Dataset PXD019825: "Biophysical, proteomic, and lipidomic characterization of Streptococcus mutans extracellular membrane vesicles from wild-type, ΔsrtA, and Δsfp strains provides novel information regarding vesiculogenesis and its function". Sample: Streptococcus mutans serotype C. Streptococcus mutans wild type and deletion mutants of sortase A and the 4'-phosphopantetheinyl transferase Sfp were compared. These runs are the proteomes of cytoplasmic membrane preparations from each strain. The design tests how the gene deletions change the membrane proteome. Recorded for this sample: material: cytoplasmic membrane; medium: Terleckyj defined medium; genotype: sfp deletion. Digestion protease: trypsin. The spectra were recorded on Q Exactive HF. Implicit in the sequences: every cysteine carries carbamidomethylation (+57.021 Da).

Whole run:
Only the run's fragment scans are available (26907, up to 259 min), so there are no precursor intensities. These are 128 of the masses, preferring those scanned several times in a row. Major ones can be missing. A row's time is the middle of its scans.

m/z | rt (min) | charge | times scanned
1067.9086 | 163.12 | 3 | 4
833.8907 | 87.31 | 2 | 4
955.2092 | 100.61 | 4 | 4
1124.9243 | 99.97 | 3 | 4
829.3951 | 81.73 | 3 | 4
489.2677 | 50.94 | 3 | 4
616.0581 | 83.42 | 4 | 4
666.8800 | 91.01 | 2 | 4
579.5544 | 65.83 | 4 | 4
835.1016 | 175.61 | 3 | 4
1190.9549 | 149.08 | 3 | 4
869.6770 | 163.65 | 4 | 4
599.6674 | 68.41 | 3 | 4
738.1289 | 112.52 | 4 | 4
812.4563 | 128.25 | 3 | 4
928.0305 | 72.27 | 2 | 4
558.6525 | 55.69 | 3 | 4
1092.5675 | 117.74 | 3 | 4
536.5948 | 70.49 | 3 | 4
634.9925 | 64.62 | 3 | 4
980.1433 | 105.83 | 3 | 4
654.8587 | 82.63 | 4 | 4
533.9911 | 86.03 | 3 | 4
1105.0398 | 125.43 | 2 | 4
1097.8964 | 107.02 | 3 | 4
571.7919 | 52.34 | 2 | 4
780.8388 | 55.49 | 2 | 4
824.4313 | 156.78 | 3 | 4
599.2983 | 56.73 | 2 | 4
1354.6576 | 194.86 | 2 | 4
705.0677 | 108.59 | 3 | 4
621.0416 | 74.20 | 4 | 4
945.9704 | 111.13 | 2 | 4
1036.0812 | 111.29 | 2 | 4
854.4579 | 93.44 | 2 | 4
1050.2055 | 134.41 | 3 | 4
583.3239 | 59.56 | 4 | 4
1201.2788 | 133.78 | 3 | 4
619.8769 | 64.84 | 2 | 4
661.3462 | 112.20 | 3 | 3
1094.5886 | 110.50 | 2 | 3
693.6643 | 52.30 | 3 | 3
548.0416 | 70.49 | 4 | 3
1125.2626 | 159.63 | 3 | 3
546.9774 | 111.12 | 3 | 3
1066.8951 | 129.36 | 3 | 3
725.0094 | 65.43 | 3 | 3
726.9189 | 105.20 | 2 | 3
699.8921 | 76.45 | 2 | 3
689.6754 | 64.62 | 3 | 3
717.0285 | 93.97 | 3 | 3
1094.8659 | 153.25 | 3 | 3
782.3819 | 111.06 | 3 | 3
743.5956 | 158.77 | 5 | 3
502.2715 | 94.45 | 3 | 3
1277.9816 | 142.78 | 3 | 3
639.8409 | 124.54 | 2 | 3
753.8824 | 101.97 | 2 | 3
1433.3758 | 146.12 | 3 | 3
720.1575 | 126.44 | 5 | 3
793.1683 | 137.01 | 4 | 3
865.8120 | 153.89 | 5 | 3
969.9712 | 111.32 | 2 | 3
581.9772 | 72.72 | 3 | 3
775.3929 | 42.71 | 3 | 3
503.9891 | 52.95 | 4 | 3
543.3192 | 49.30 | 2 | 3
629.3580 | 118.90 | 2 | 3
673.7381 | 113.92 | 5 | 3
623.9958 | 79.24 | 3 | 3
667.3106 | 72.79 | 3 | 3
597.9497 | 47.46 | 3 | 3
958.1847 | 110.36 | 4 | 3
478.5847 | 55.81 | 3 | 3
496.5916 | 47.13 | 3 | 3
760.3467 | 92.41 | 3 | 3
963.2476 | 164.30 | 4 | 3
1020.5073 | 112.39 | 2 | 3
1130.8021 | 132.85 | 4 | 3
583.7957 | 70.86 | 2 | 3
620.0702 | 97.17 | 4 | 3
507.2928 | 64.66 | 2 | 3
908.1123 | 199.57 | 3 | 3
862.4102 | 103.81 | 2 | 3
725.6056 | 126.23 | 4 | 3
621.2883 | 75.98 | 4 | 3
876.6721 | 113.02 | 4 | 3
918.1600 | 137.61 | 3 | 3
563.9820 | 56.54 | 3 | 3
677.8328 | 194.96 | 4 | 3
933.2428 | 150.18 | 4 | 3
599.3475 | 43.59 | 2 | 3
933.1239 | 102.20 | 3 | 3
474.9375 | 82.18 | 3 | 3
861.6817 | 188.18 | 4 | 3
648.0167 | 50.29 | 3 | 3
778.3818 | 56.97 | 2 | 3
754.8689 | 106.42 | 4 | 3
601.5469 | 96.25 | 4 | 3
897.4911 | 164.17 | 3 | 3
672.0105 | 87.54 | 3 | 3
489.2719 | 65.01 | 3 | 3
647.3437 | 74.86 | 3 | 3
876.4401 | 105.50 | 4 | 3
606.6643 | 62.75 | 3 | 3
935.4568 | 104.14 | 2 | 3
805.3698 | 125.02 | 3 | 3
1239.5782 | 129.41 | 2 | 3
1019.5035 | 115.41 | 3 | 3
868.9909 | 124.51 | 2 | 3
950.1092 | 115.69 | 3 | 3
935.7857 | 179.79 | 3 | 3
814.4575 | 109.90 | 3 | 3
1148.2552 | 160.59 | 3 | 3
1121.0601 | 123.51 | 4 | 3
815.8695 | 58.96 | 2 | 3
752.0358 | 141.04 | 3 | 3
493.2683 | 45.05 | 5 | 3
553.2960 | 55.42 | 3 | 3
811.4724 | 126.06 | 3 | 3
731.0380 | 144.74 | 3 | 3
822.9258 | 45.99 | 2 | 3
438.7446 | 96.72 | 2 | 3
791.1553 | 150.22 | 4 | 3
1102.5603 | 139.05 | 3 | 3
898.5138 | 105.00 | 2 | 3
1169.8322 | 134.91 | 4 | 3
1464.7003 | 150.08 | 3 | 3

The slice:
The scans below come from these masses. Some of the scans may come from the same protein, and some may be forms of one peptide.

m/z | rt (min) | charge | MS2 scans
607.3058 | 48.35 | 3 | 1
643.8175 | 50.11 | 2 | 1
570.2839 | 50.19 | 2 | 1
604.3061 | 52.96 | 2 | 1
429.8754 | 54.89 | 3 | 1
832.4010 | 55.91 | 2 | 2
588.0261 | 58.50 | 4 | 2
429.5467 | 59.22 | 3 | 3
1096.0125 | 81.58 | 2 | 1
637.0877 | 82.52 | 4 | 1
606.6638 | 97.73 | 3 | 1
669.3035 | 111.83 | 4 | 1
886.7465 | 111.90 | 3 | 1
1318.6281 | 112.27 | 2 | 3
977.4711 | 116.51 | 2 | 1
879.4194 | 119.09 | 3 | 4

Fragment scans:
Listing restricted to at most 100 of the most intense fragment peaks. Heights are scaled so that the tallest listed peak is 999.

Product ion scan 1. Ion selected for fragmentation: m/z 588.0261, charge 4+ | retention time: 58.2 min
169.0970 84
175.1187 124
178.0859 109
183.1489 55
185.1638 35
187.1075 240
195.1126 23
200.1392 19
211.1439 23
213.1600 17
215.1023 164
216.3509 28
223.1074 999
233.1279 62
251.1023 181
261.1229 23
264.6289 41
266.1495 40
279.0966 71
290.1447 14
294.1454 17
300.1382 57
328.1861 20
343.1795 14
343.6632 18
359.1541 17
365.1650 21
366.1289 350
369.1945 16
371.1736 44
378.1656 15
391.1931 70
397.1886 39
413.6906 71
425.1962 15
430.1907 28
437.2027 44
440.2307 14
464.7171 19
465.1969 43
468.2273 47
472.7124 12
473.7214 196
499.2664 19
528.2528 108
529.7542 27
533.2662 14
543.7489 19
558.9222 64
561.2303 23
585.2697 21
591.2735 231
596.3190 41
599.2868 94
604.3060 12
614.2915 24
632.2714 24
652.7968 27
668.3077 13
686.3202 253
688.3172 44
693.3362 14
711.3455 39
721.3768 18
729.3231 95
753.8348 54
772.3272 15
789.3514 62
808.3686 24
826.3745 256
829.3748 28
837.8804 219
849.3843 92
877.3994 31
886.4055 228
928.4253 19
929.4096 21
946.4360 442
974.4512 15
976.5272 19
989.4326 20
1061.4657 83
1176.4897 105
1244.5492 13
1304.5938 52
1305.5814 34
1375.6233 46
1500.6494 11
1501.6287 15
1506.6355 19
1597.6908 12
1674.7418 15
Sequence: SYDVLPPAMAKDDPYSAHTDR, 0.99
Assigned peaks: {"169.0970": "PA internal", "175.1187": "y1+", "183.1489": "LP-CO internal", "185.1638": "VL-CO internal", "187.1075": "DV-CO internal", "195.1126": "PP internal", "200.1392": "AK internal", "211.1439": "LP internal", "213.1600": "VL internal", "215.1023": "DV internal", "223.1074": "a2+", "233.1279": "PY-CO internal", "251.1023": "b2+", "261.1229": "PY internal", "264.6289": "y4++", "266.1495": "PPA internal", "279.0966": "YD internal", "290.1447": "y2+", "300.1382": "PAM internal", "328.1861": "DVL internal", "343.6632": "y6++", "359.1541": "KDD internal", "366.1289": "b3+", "371.1736": "PAMA internal", "378.1656": "YDV internal", "391.1931": "y3+", "397.1886": "PPAM internal", "425.1962": "y7++", "430.1907": "AKDD internal", "437.2027": "a4+", "464.7171": "y8-H2O++", "465.1969": "b4+", "468.2273": "PPAMA internal", "473.7214": "y8++", "499.2664": "PAMAK internal", "528.2528": "y4+", "558.9222": "y15+++", "591.2735": "y16+++", "596.3190": "PPAMAK internal", "599.2868": "y5+", "614.2915": "PAMAKD internal", "652.7968": "y11++", "668.3077": "y6-H2O+", "686.3202": "y6+", "688.3172": "y12++", "753.8348": "y13++", "789.3514": "y14++", "837.8804": "y15++", "849.3843": "y7+", "877.3994": "y16-H2O++", "886.4055": "y16++", "928.4253": "y8-H2O+", "929.4096": "y8-NH3+", "946.4360": "y8+", "1061.4657": "y9+", "1176.4897": "y10+", "1304.5938": "y11+", "1375.6233": "y12+", "1674.7418": "y15+"}

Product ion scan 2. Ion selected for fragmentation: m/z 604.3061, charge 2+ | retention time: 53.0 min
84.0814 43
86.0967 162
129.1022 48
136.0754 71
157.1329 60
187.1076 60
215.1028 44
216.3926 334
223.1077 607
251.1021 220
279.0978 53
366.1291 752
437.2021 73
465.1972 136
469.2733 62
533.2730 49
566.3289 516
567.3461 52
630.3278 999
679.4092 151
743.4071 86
Compared with scan 1, this peptide measures about 1141.48 Da lighter. Recurring here: scan 1's b2+, b3+ and b4+. Moved by the same mass: scan 1's y15+ to 533.2730 (y5+ here).
Sequence: SYDVLPPAM[Oxidation]AK, 0.99
Assigned peaks: {"84.0814": "immonium K-NH3", "86.0967": "immonium L/I", "129.1022": "y1-H2O+", "136.0754": "immonium Y", "187.1076": "DV-CO internal", "215.1028": "DV internal", "223.1077": "a2+", "251.1021": "b2+", "279.0978": "YD internal", "366.1291": "b3+", "437.2021": "a4+", "465.1972": "b4+", "469.2733": "y5-CH4SO+", "533.2730": "y5+", "566.3289": "y6-CH4SO+", "630.3278": "y6+", "679.4092": "y7-CH4SO+", "743.4071": "y7+"}

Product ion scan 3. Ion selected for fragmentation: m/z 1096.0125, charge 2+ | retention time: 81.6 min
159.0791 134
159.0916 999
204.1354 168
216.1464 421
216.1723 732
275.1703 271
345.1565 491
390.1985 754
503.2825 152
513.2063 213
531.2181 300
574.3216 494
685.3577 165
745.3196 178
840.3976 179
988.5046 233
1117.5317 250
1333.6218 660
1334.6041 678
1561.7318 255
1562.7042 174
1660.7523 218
Sequence: TGWADVDLSEEGTQQAIDAGK, 0.99
Assigned peaks: {"159.0791": "b2+", "159.0916": "immonium W", "204.1354": "y2+", "275.1703": "y3+", "345.1565": "b3+", "390.1985": "y4+", "503.2825": "y5+", "513.2063": "b5-H2O+", "531.2181": "b5+", "574.3216": "y6+", "685.3577": "y7-NH3+", "745.3196": "b7+", "840.3976": "b8-H2O+", "988.5046": "y10+", "1117.5317": "y11+", "1333.6218": "y13+", "1561.7318": "y15+"}

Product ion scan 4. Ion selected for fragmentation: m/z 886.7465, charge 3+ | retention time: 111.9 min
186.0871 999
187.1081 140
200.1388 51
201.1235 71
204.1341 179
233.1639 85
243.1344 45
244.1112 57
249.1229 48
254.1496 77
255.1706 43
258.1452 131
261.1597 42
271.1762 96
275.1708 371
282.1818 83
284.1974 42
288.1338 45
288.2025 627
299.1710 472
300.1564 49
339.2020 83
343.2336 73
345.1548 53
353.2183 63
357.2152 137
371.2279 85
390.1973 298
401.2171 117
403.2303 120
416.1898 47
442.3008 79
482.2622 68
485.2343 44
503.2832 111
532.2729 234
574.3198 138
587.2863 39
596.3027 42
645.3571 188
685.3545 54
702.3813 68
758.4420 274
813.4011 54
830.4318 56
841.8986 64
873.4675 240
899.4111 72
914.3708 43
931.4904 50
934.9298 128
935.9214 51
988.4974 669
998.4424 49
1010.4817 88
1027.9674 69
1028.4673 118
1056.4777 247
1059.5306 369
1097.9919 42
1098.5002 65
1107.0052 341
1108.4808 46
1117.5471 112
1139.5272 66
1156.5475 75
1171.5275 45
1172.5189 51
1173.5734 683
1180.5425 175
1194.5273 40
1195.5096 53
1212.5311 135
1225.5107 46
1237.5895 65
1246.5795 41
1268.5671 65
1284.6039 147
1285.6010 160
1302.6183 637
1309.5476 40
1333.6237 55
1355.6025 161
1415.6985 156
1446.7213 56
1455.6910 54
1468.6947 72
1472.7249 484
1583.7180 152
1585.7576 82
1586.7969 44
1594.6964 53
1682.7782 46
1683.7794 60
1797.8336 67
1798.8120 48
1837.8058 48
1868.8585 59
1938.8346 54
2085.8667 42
Compared with scan 3, the neutral mass is about 467.21 Da heavier. Shared peaks include scan 3's y2+, y3+, y4+, y5+, y6+, y10+, y11+ and y13+. Moved by the same mass: that scan's b7+ to 1212.5311 (b11+ here).
Sequence: ANLFTGWADVDLSEEGTQQAIDAGK with a sodium ion in place of a proton (+21.982 Da); the site is not settled, 0.90
Assigned peaks: {"186.0871": "b2+", "187.1081": "y2-NH3+", "201.1235": "LS internal", "204.1341": "y2+", "233.1639": "LF-CO internal", "249.1229": "FT internal", "258.1452": "y3-NH3+", "261.1597": "LF internal", "271.1762": "a3+", "275.1708": "y3+", "299.1710": "b3+", "300.1564": "AID internal", "345.1548": "TGW internal", "390.1973": "y4+", "416.1898": "TGWA internal", "503.2832": "y5+", "574.3198": "y6+", "587.2863": "b6-NH3+", "685.3545": "y7-NH3+", "702.3813": "y7+", "813.4011": "y8-NH3+", "830.4318": "y8+", "841.8986": "y16++", "899.4111": "y17++", "931.4904": "y9+", "934.9298": "y18++", "988.4974": "y10+", "1027.9674": "y19++", "1028.4673": "y19++ 13C", "1056.4777": "y20++", "1097.9919": "y21-H2O++", "1098.5002": "y21-NH3++", "1107.0052": "y21++", "1117.5471": "y11+", "1171.5275": "y22-H2O++", "1180.5425": "y22++", "1194.5273": "b11-H2O+", "1195.5096": "b11-NH3+", "1212.5311": "b11+", "1246.5795": "y12+", "1285.6010": "y24-NH3++", "1333.6237": "y13+", "1446.7213": "y14+", "1583.7180": "y15+", "1682.7782": "y16+", "1683.7794": "y16+ 13C", "1797.8336": "y17+", "1868.8585": "y18+", "1938.8346": "b18-H2O+"}

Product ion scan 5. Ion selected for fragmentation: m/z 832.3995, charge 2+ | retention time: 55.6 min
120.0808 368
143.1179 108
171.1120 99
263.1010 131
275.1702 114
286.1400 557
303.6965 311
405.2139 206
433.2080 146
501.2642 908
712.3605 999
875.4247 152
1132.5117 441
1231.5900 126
Sequence: VADFVEQYPNPEQK, 0.99
Assigned peaks: {"120.0808": "immonium F", "143.1179": "a2+", "171.1120": "b2+", "263.1010": "DF internal", "275.1702": "y2+", "286.1400": "b3+", "405.2139": "a4+", "433.2080": "b4+", "501.2642": "y4+", "712.3605": "y6+", "875.4247": "y7+", "1132.5117": "y9+", "1231.5900": "y10+"}

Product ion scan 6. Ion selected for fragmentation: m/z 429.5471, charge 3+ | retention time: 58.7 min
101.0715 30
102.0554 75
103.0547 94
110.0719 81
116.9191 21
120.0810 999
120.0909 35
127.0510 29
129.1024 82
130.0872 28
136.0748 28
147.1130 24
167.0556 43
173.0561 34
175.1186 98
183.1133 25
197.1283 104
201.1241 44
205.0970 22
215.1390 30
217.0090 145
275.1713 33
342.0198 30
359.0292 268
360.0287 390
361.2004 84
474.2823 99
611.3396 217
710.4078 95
Sequence: FGDEQVHIWR, 0.99
Assigned peaks: {"101.0715": "immonium Q", "102.0554": "immonium E", "110.0719": "immonium H", "120.0810": "immonium F", "173.0561": "GD internal", "175.1186": "y1+", "205.0970": "b2+", "361.2004": "y2+", "474.2823": "y3+", "611.3396": "y4+", "710.4078": "y5+"}

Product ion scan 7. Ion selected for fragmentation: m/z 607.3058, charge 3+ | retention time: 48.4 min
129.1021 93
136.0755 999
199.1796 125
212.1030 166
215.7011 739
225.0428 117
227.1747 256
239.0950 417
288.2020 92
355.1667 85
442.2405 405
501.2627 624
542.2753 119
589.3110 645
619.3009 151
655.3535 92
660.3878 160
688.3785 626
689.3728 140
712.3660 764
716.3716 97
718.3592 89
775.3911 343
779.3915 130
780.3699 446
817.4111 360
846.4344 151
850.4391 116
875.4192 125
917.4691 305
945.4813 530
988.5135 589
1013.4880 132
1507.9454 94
Relative to scan 5, the neutral mass is about 156.11 Da heavier. The peaks in common include that scan's y4+, y6+ and y7+. Shifted by that mass: that scan's b3+ to 442.2405 (b4+ here), b4+ to 589.3110 (b5+ here).
Sequence: RVADFVEQYPNPEQK, 0.99
Assigned peaks: {"129.1021": "y1-H2O+", "136.0755": "immonium Y", "212.1030": "PN internal", "442.2405": "b4+", "501.2627": "y4+", "589.3110": "b5+", "660.3878": "a6+", "688.3785": "b6+", "712.3660": "y6+", "817.4111": "b7+", "875.4192": "y7+", "945.4813": "b8+"}
Another precursor seems to contribute: ILAAAGVSEDIR [z=2] - b2+ 227.1747, y2+ 288.2020, y5+ 619.3009, y7+ 775.3911, y8+ 846.4344, y9+ 917.4691

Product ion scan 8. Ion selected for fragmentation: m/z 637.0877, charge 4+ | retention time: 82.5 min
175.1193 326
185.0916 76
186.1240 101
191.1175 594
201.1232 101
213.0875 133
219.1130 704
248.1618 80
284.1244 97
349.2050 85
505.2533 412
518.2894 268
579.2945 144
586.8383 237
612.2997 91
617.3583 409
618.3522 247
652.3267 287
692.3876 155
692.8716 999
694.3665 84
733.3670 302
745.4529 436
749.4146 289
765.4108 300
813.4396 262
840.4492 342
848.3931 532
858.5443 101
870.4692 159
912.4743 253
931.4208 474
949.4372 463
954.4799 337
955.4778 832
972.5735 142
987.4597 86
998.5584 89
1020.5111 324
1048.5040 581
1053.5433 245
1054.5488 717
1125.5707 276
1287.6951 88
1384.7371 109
Sequence: RYANLDDTVIPDAENLKVTLER, 0.99
Assigned peaks: {"175.1193": "y1+", "185.0916": "PD-CO internal", "201.1232": "TV internal", "213.0875": "PD internal", "284.1244": "PDA internal", "505.2533": "b4+", "518.2894": "y4+", "586.8383": "y10++", "617.3583": "y5+", "692.8716": "y12++", "733.3670": "b6+", "745.4529": "y6+", "749.4146": "y13++", "848.3931": "b7+", "858.5443": "y7+", "931.4208": "b8-H2O+", "949.4372": "b8+", "955.4778": "y17-H2O++", "972.5735": "y8+", "1020.5111": "a9+", "1048.5040": "b9+", "1287.6951": "y11+", "1384.7371": "y12+"}
Another precursor seems to contribute: FAVDFLTETTK [z=2] - b2+ 219.1130, y2+ 248.1618, y3+ 349.2050, y5+ 579.2945, y8+ 954.4799, y9+ 1053.5433

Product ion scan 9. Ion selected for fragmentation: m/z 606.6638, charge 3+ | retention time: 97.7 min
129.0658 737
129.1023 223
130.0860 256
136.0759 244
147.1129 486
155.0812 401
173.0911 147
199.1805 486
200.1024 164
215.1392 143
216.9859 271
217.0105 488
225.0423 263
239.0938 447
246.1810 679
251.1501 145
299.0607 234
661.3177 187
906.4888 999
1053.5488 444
Sequence: GAATTLLHFPSFTIDVK, 0.90
Assigned peaks: {"129.0658": "b2+", "129.1023": "y1-H2O+", "130.0860": "y1-NH3+", "147.1129": "y1+", "155.0812": "AT-H2O internal", "173.0911": "AT internal", "200.1024": "b3+", "215.1392": "TL internal", "246.1810": "y2+", "251.1501": "LH internal", "661.3177": "PSFTID internal", "906.4888": "y8+", "1053.5488": "y9+"}

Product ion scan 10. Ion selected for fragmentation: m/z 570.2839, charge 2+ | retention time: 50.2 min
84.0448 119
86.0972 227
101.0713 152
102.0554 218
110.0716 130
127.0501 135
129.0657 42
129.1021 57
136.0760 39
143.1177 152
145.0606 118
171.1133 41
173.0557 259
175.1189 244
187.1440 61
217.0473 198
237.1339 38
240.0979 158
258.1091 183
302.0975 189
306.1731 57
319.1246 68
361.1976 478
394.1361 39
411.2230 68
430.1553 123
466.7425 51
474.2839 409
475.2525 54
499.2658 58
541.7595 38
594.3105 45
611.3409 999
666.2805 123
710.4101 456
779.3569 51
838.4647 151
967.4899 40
Relative to scan 6, this peptide measures about 147.07 Da lighter. The peaks in common include scan 6's y1+, y2+, y3+, y4+ and y5+.
Sequence: GDEQVHIWR, 0.99
Assigned peaks: {"84.0448": "immonium E-H2O", "86.0972": "immonium L/I", "101.0713": "immonium Q", "102.0554": "immonium E", "110.0716": "immonium H", "145.0606": "a2+", "173.0557": "b2+", "175.1189": "y1+", "237.1339": "VH internal", "240.0979": "EQ-H2O internal", "258.1091": "EQ internal", "302.0975": "b3+", "306.1731": "y4++", "361.1976": "y2+", "411.2230": "y6-NH3++", "430.1553": "b4+", "474.2839": "y3+", "475.2525": "y7-H2O++", "594.3105": "y4-NH3+", "611.3409": "y4+", "666.2805": "b6+", "710.4101": "y5+", "779.3569": "b7+", "838.4647": "y6+"}

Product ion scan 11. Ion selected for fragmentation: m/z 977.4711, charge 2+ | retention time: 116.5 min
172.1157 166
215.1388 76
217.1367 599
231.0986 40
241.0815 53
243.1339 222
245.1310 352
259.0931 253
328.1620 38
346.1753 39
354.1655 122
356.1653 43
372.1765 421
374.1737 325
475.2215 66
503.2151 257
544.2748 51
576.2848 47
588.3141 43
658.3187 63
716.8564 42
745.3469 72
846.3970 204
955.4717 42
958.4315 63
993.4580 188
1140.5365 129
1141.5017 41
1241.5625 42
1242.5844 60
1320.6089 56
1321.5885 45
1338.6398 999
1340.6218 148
Sequence: MLEELPTFFTSNYSFK, 0.99
Assigned peaks: {"215.1388": "LE-CO internal", "217.1367": "a2+", "231.0986": "EE-CO internal", "241.0815": "EE-H2O internal", "243.1339": "LE internal", "245.1310": "b2+", "259.0931": "EE internal", "346.1753": "a3+", "354.1655": "LEE-H2O internal", "356.1653": "b3-H2O+", "372.1765": "LEE internal", "374.1737": "b3+", "475.2215": "a4+", "503.2151": "b4+", "544.2748": "y4+", "658.3187": "y5+", "745.3469": "y6+", "846.3970": "y7+", "993.4580": "y8+", "1140.5365": "y9+", "1320.6089": "y11-H2O+", "1321.5885": "y11-NH3+", "1338.6398": "y11+"}

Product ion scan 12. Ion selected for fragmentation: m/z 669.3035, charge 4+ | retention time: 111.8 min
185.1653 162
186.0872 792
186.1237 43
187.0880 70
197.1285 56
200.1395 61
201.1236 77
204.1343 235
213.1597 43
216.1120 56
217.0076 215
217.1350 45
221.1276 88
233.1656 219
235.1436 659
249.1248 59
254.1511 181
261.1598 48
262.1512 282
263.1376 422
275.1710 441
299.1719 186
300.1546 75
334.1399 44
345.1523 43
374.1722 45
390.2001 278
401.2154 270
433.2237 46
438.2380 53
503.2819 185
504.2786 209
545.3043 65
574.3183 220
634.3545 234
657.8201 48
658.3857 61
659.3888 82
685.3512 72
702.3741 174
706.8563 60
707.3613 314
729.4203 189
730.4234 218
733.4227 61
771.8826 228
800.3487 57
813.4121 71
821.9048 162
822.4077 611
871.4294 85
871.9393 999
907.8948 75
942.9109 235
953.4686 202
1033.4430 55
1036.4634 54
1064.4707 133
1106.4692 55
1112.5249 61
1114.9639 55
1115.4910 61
Relative to scan 4, the neutral mass is about 15.97 Da heavier. Recurring here: that scan's b2+, b3+, y2+, y3+, y4+, y5+, y6+ and y7+. Shifted by that mass, divided by the ion's charge: scan 4's y18++ to 942.9109, y20++ to 1064.4707.
Sequence: ANLFTGWADVDLSEEGTQQAIDAGK + a calcium ion in place of two protons (+37.947 Da) (site open), 0.90
Assigned peaks: {"186.0872": "b2+", "186.1237": "y2-H2O+", "187.0880": "y4-NH3++", "204.1343": "y2+", "275.1710": "y3+", "299.1719": "b3+", "300.1546": "AID internal", "390.2001": "y4+", "503.2819": "y5+", "574.3183": "y6+", "685.3512": "y7-NH3+", "702.3741": "y7+", "800.3487": "y15++", "813.4121": "y8-NH3+", "942.9109": "y18++", "1064.4707": "y20++", "1106.4692": "y21-NH3++"}

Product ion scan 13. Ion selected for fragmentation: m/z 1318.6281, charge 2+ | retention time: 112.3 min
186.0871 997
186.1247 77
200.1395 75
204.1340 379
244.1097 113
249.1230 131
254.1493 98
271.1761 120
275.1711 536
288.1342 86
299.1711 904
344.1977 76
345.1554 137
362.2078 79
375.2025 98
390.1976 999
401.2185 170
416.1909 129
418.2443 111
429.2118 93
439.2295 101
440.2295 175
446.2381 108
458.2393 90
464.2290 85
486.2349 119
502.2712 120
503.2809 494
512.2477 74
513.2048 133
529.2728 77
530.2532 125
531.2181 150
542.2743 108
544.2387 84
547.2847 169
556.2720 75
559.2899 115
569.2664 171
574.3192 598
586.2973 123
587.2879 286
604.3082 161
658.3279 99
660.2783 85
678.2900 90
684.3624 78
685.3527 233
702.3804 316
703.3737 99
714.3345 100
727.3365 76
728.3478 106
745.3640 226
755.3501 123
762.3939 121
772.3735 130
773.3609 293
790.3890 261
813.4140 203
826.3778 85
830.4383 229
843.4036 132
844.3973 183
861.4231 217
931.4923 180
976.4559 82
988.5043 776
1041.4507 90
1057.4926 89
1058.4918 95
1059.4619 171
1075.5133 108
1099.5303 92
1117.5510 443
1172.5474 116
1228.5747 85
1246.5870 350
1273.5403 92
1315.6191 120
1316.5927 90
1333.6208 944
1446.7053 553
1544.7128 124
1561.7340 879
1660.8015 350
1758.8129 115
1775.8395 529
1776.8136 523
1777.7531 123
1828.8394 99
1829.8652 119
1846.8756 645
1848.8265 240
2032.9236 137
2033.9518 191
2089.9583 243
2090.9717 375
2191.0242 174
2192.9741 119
Relative to scan 4, the neutral mass is about 21.98 Da lighter. The peaks in common include scan 4's y7+, y8+, y9+, y10+, y11+, y12+, y13+ and y14+. Shifted by that mass: scan 4's y15+ to 1561.7340, y16+ to 1660.8015, y17+ to 1775.8395, y18+ to 1846.8756.
Sequence: ANLFTGWADVDLSEEGTQQAIDAGK, 0.99
Assigned peaks: {"186.0871": "b2+", "186.1247": "y2-H2O+", "204.1340": "y2+", "244.1097": "GW internal", "249.1230": "FT internal", "271.1761": "a3+", "275.1711": "y3+", "299.1711": "b3+", "344.1977": "LFT-H2O internal", "345.1554": "TGW internal", "362.2078": "LFT internal", "375.2025": "NLF internal", "390.1976": "y4+", "416.1909": "TGWA internal", "418.2443": "a4+", "429.2118": "b4-NH3+", "446.2381": "b4+", "503.2809": "y5+", "529.2728": "b5-H2O+", "530.2532": "b5-NH3+", "547.2847": "b5+", "574.3192": "y6+", "586.2973": "b6-H2O+", "587.2879": "b6-NH3+", "604.3082": "b6+", "684.3624": "y7-H2O+", "685.3527": "y7-NH3+", "702.3804": "y7+", "762.3939": "a7+", "772.3735": "b7-H2O+", "773.3609": "b7-NH3+", "790.3890": "b7+", "813.4140": "y8-NH3+", "830.4383": "y8+", "843.4036": "b8-H2O+", "844.3973": "b8-NH3+", "861.4231": "b8+", "931.4923": "y9+", "976.4559": "b9+", "988.5043": "y10+", "1058.4918": "b10-NH3+", "1075.5133": "b10+", "1099.5303": "y11-H2O+", "1117.5510": "y11+", "1172.5474": "b11-H2O+", "1228.5747": "y12-H2O+", "1246.5870": "y12+", "1315.6191": "y13-H2O+", "1316.5927": "y13-NH3+", "1333.6208": "y13+", "1446.7053": "y14+", "1544.7128": "y15-NH3+", "1561.7340": "y15+", "1660.8015": "y16+", "1758.8129": "y17-NH3+", "1775.8395": "y17+", "1828.8394": "y18-H2O+", "1846.8756": "y18+", "2032.9236": "y19+", "2089.9583": "y20+", "2090.9717": "y20+ 13C", "2191.0242": "y21+"}

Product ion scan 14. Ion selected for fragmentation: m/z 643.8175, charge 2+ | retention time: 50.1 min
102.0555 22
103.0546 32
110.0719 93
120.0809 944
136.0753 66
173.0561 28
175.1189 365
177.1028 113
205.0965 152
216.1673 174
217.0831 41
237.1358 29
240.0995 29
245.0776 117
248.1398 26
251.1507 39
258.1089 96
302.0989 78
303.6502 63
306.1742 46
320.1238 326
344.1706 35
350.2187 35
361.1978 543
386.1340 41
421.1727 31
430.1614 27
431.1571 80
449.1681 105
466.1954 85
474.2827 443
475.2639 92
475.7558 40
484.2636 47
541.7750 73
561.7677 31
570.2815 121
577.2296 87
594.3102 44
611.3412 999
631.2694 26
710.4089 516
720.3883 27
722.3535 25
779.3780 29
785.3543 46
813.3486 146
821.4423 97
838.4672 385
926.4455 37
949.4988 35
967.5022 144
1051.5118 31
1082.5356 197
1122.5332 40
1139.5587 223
The same neutral mass as scan 6, in a different charge state, but 9 min earlier. Shared peaks include that scan's b2+, y1+, y2+, y3+, y4+ and y5+.
Sequence: FGDEQVHIWR, 0.99
Assigned peaks: {"102.0555": "immonium E", "110.0719": "immonium H", "120.0809": "immonium F", "173.0561": "GD internal", "175.1189": "y1+", "177.1028": "a2+", "205.0965": "b2+", "217.0831": "DE-CO internal", "237.1358": "VH internal", "240.0995": "EQ-H2O internal", "245.0776": "DE internal", "251.1507": "HI internal", "258.1089": "EQ internal", "302.0989": "GDE internal", "320.1238": "b3+", "344.1706": "y2-NH3+", "350.2187": "VHI internal", "361.1978": "y2+", "421.1727": "a4+", "431.1571": "b4-H2O+", "449.1681": "b4+", "474.2827": "y3+", "484.2636": "y7++", "541.7750": "y8++", "561.7677": "y9-NH3++", "570.2815": "y9++", "577.2296": "b5+", "594.3102": "y4-NH3+", "611.3412": "y4+", "710.4089": "y5+", "785.3543": "a7+", "813.3486": "b7+", "821.4423": "y6-NH3+", "838.4672": "y6+", "926.4455": "b8+", "949.4988": "y7-H2O+", "967.5022": "y7+", "1082.5356": "y8+", "1122.5332": "y9-NH3+", "1139.5587": "y9+"}

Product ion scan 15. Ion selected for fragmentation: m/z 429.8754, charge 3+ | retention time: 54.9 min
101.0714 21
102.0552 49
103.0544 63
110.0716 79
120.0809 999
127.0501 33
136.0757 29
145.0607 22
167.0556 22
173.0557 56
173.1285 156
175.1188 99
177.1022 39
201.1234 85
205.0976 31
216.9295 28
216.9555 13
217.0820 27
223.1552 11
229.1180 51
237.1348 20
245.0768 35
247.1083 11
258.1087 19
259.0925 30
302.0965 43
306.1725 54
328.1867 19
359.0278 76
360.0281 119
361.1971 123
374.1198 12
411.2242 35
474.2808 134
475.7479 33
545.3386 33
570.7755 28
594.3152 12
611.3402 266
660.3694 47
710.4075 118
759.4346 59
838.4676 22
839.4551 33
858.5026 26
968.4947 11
Against scan 14, this peptide measures about 0.98 Da heavier. Recurring here: that scan's b2+, y1+, y2+, y3+, y4+ and y5+. Shifted by that mass, divided by the ion's charge: that scan's y6+ to 839.4551, y7+ to 968.4947, y9++ to 570.7755.
Sequence: FGDEQ[Deamidated]VHIWR, 0.95
Assigned peaks: {"102.0552": "immonium E", "110.0716": "immonium H", "120.0809": "immonium F", "145.0607": "GD-CO internal", "173.0557": "GD internal", "175.1188": "y1+", "177.1022": "a2+", "201.1234": "Q[Deamidated]V-CO internal", "205.0976": "b2+", "217.0820": "DE-CO internal", "229.1180": "Q[Deamidated]V internal", "237.1348": "VH internal", "245.0768": "DE internal", "259.0925": "EQ[Deamidated] internal", "302.0965": "GDE internal", "306.1725": "y4++", "361.1971": "y2+", "374.1198": "DEQ[Deamidated] internal", "474.2808": "y3+", "475.7479": "y7-H2O++", "570.7755": "y9++", "594.3152": "y4-NH3+", "611.3402": "y4+", "710.4075": "y5+", "839.4551": "y6+", "968.4947": "y7+"}

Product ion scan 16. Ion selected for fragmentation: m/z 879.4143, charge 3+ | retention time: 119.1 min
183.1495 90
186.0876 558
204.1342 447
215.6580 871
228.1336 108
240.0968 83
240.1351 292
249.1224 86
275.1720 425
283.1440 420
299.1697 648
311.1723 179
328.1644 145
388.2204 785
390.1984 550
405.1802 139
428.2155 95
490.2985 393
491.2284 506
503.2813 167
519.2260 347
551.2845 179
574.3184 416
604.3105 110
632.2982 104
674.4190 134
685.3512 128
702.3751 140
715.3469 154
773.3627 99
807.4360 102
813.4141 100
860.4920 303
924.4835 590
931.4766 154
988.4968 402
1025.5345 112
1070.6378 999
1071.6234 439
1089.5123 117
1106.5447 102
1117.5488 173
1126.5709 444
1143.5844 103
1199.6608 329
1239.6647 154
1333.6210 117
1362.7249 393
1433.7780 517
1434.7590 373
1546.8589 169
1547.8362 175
The same neutral mass as scan 13, in a different charge state, but 7 min later. Shared peaks include that scan's y4+, y5+, y6+, y7+, y9+, y10+, y11+ and y13+.
Sequence: ANLFTGWADVDLSEEGTQQAIDAGK, 0.90
Assigned peaks: {"186.0876": "b2+", "204.1342": "y2+", "275.1720": "y3+", "299.1697": "b3+", "390.1984": "y4+", "428.2155": "QAID internal", "503.2813": "y5+", "574.3184": "y6+", "604.3105": "b6+", "685.3512": "y7-NH3+", "702.3751": "y7+", "715.3469": "y14-NH3++", "773.3627": "b7-NH3+", "813.4141": "y8-NH3+", "931.4766": "y9+", "988.4968": "y10+", "1117.5488": "y11+", "1333.6210": "y13+"}

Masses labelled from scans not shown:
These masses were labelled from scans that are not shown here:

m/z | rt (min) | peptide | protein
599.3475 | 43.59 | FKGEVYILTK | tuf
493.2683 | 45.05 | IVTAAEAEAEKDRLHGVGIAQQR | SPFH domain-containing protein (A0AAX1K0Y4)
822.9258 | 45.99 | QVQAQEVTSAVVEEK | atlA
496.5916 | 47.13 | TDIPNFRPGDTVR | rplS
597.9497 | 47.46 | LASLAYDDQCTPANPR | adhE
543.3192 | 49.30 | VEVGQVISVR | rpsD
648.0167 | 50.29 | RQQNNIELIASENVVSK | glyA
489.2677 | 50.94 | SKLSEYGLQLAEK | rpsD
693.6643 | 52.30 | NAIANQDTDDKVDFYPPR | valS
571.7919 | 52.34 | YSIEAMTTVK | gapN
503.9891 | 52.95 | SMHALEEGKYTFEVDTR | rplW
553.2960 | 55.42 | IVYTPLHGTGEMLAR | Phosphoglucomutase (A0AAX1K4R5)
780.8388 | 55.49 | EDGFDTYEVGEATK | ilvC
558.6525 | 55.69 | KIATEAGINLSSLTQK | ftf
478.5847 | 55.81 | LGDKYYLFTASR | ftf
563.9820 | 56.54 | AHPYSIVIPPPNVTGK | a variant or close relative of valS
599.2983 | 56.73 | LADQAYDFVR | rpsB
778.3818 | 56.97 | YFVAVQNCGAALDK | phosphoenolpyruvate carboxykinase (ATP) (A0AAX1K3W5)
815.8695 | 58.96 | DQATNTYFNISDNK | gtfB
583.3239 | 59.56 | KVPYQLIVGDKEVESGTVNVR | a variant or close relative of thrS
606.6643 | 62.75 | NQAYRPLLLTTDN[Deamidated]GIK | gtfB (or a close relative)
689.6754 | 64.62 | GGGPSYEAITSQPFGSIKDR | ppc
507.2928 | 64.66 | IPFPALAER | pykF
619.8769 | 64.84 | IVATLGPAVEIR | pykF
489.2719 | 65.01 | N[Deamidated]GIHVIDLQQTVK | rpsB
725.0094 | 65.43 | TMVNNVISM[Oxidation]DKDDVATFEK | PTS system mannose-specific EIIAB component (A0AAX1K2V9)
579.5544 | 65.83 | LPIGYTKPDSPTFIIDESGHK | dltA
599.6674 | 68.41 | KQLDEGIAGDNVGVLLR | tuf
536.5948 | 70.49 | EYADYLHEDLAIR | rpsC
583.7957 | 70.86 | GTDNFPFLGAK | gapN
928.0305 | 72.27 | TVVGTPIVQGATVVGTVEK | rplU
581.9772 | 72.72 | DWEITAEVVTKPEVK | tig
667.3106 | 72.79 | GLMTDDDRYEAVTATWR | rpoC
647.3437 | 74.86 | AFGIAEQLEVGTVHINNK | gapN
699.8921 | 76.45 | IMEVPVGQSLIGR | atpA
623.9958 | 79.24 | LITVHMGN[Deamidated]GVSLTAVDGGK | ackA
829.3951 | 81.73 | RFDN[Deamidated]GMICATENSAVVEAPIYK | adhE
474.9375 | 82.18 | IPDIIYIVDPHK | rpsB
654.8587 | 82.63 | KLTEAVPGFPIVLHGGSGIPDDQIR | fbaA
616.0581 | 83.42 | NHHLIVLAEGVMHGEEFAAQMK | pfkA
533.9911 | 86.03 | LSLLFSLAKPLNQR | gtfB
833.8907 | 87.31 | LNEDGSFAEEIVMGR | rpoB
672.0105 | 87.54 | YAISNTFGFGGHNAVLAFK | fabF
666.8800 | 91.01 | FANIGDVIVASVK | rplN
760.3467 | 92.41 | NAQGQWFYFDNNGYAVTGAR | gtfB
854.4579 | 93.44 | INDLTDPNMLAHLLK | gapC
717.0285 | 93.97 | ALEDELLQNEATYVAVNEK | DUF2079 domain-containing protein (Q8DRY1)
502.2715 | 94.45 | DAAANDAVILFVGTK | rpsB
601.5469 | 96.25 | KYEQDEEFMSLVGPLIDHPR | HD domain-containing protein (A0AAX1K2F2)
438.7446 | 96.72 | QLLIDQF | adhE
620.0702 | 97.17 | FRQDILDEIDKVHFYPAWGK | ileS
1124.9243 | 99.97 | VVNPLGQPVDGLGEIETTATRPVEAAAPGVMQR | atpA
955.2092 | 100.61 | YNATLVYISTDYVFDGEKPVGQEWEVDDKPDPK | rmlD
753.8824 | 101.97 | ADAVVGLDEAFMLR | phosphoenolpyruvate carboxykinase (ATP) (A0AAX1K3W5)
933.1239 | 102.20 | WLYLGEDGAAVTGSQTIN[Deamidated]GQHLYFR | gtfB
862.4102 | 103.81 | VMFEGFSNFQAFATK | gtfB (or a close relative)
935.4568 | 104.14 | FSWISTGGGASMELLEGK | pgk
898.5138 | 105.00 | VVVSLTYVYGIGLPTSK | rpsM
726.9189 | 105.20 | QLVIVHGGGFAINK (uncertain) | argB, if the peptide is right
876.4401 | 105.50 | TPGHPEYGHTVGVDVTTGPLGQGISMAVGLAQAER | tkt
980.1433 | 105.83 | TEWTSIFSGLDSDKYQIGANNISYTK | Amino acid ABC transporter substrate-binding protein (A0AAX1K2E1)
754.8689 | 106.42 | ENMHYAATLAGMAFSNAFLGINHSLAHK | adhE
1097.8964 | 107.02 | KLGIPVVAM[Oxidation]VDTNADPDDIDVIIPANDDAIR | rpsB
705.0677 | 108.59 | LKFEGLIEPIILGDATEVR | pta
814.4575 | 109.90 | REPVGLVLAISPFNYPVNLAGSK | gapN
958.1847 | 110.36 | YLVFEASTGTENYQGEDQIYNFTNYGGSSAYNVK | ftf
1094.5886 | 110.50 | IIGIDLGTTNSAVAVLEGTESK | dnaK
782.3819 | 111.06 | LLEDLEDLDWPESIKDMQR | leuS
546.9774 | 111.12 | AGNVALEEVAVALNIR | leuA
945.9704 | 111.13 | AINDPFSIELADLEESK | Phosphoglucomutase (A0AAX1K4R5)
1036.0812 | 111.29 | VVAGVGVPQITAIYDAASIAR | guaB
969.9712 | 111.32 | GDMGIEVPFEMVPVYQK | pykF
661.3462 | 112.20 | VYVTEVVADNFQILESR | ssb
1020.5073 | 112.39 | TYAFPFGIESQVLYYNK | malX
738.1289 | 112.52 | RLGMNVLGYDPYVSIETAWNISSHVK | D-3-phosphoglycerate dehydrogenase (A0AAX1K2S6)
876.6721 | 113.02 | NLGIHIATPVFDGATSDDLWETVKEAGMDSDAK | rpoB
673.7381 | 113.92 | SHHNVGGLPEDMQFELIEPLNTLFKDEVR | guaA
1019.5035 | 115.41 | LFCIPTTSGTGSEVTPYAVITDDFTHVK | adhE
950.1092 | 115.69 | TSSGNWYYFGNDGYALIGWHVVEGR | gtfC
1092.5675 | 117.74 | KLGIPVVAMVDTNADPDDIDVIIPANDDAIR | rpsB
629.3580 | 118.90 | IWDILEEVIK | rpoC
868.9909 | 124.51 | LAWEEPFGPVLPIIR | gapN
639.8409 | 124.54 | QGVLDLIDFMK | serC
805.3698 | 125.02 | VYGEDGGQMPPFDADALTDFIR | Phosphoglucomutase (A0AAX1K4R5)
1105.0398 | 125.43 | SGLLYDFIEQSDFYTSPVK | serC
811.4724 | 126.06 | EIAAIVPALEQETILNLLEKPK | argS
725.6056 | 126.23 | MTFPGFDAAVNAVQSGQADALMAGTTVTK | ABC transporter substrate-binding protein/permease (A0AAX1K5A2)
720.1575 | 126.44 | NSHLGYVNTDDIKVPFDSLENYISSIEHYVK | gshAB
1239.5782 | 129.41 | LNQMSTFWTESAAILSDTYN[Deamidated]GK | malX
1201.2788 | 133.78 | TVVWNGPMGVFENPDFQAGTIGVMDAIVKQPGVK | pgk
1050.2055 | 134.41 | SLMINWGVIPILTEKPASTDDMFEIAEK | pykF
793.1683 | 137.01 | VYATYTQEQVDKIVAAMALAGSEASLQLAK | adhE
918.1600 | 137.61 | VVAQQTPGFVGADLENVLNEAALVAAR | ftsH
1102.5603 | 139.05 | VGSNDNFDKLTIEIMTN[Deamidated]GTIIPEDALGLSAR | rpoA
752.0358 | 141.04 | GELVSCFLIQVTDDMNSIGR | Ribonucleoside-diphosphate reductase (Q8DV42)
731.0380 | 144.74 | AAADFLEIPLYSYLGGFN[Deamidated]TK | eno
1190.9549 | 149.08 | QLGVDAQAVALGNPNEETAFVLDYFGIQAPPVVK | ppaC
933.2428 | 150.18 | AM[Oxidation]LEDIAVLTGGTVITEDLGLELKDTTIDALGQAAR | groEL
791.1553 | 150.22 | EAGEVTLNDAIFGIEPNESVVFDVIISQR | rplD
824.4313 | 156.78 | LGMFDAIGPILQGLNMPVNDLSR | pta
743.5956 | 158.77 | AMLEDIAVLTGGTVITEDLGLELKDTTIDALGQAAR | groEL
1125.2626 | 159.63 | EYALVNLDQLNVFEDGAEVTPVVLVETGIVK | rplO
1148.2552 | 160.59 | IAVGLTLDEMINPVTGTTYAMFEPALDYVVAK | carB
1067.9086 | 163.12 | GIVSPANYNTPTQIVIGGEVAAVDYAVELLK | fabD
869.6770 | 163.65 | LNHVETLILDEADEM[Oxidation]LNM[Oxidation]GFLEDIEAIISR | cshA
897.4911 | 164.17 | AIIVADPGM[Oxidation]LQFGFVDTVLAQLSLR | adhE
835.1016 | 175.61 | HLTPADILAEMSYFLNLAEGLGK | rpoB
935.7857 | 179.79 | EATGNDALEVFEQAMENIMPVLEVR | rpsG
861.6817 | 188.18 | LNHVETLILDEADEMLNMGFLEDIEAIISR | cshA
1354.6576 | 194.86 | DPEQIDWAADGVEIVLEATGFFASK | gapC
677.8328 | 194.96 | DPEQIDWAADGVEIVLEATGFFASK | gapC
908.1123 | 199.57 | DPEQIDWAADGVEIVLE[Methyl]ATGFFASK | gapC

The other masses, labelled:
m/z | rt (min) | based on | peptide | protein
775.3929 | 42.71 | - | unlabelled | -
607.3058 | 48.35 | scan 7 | RVADFVEQYPNPEQK | dnaI
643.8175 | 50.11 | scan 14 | FGDEQVHIWR | gpmA
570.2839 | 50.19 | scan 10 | GDEQVHIWR | gpmA
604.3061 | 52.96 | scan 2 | SYDVLPPAM[Oxidation]AK | gpmA
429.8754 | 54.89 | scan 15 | FGDEQ[Deamidated]VHIWR | gpmA
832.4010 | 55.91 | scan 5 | VADFVEQYPNPEQK | dnaI
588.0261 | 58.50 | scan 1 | SYDVLPPAMAKDDPYSAHTDR | gpmA
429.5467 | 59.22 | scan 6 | FGDEQVHIWR | gpmA
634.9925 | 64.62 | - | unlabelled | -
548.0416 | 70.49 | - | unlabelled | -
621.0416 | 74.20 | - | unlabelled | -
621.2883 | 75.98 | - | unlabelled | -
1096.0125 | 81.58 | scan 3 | TGWADVDLSEEGTQQAIDAGK | gpmA
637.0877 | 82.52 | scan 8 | RYANLDDTVIPDAENLKVTLER | gpmA
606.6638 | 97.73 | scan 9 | GAATTLLHFPSFTIDVK | dnaI
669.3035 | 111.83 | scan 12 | ANLFTGWADVDLSEEGTQQAIDAGK with a calcium ion in place of two protons (+37.947 Da); the site is not settled | gpmA
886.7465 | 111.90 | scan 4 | ANLFTGWADVDLSEEGTQQAIDAGK plus a sodium ion in place of a proton (+21.982 Da), site not determined | gpmA
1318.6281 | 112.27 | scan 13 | ANLFTGWADVDLSEEGTQQAIDAGK | gpmA
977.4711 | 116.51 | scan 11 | MLEELPTFFTSNYSFK | dnaI
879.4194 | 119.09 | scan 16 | ANLFTGWADVDLSEEGTQQAIDAGK | gpmA
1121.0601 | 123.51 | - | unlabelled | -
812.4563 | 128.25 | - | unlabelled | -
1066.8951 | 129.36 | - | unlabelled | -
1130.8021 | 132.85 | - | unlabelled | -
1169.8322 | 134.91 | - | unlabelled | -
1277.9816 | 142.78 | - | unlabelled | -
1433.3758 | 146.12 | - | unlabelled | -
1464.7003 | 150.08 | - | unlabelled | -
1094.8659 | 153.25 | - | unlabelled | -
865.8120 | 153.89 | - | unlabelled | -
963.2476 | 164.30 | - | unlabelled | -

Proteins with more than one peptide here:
- Scans 1, 2, 3, 4, 6, 8, 10, 12, 13, 14, 15 and 16: 7 peptides of 2,3-bisphosphoglycerate-dependent phosphoglycerate mutase (gpmA, P59161). These scans cover residues 17-41, 105-114 and 116-158 of its 230 residues.
- Scans 5, 7, 9 and 11: 4 peptides of Primosomal protein DnaI (dnaI, A0AAX1K212). These scans cover residues 138-152, 180-196 and 244-259 of its 299 residues.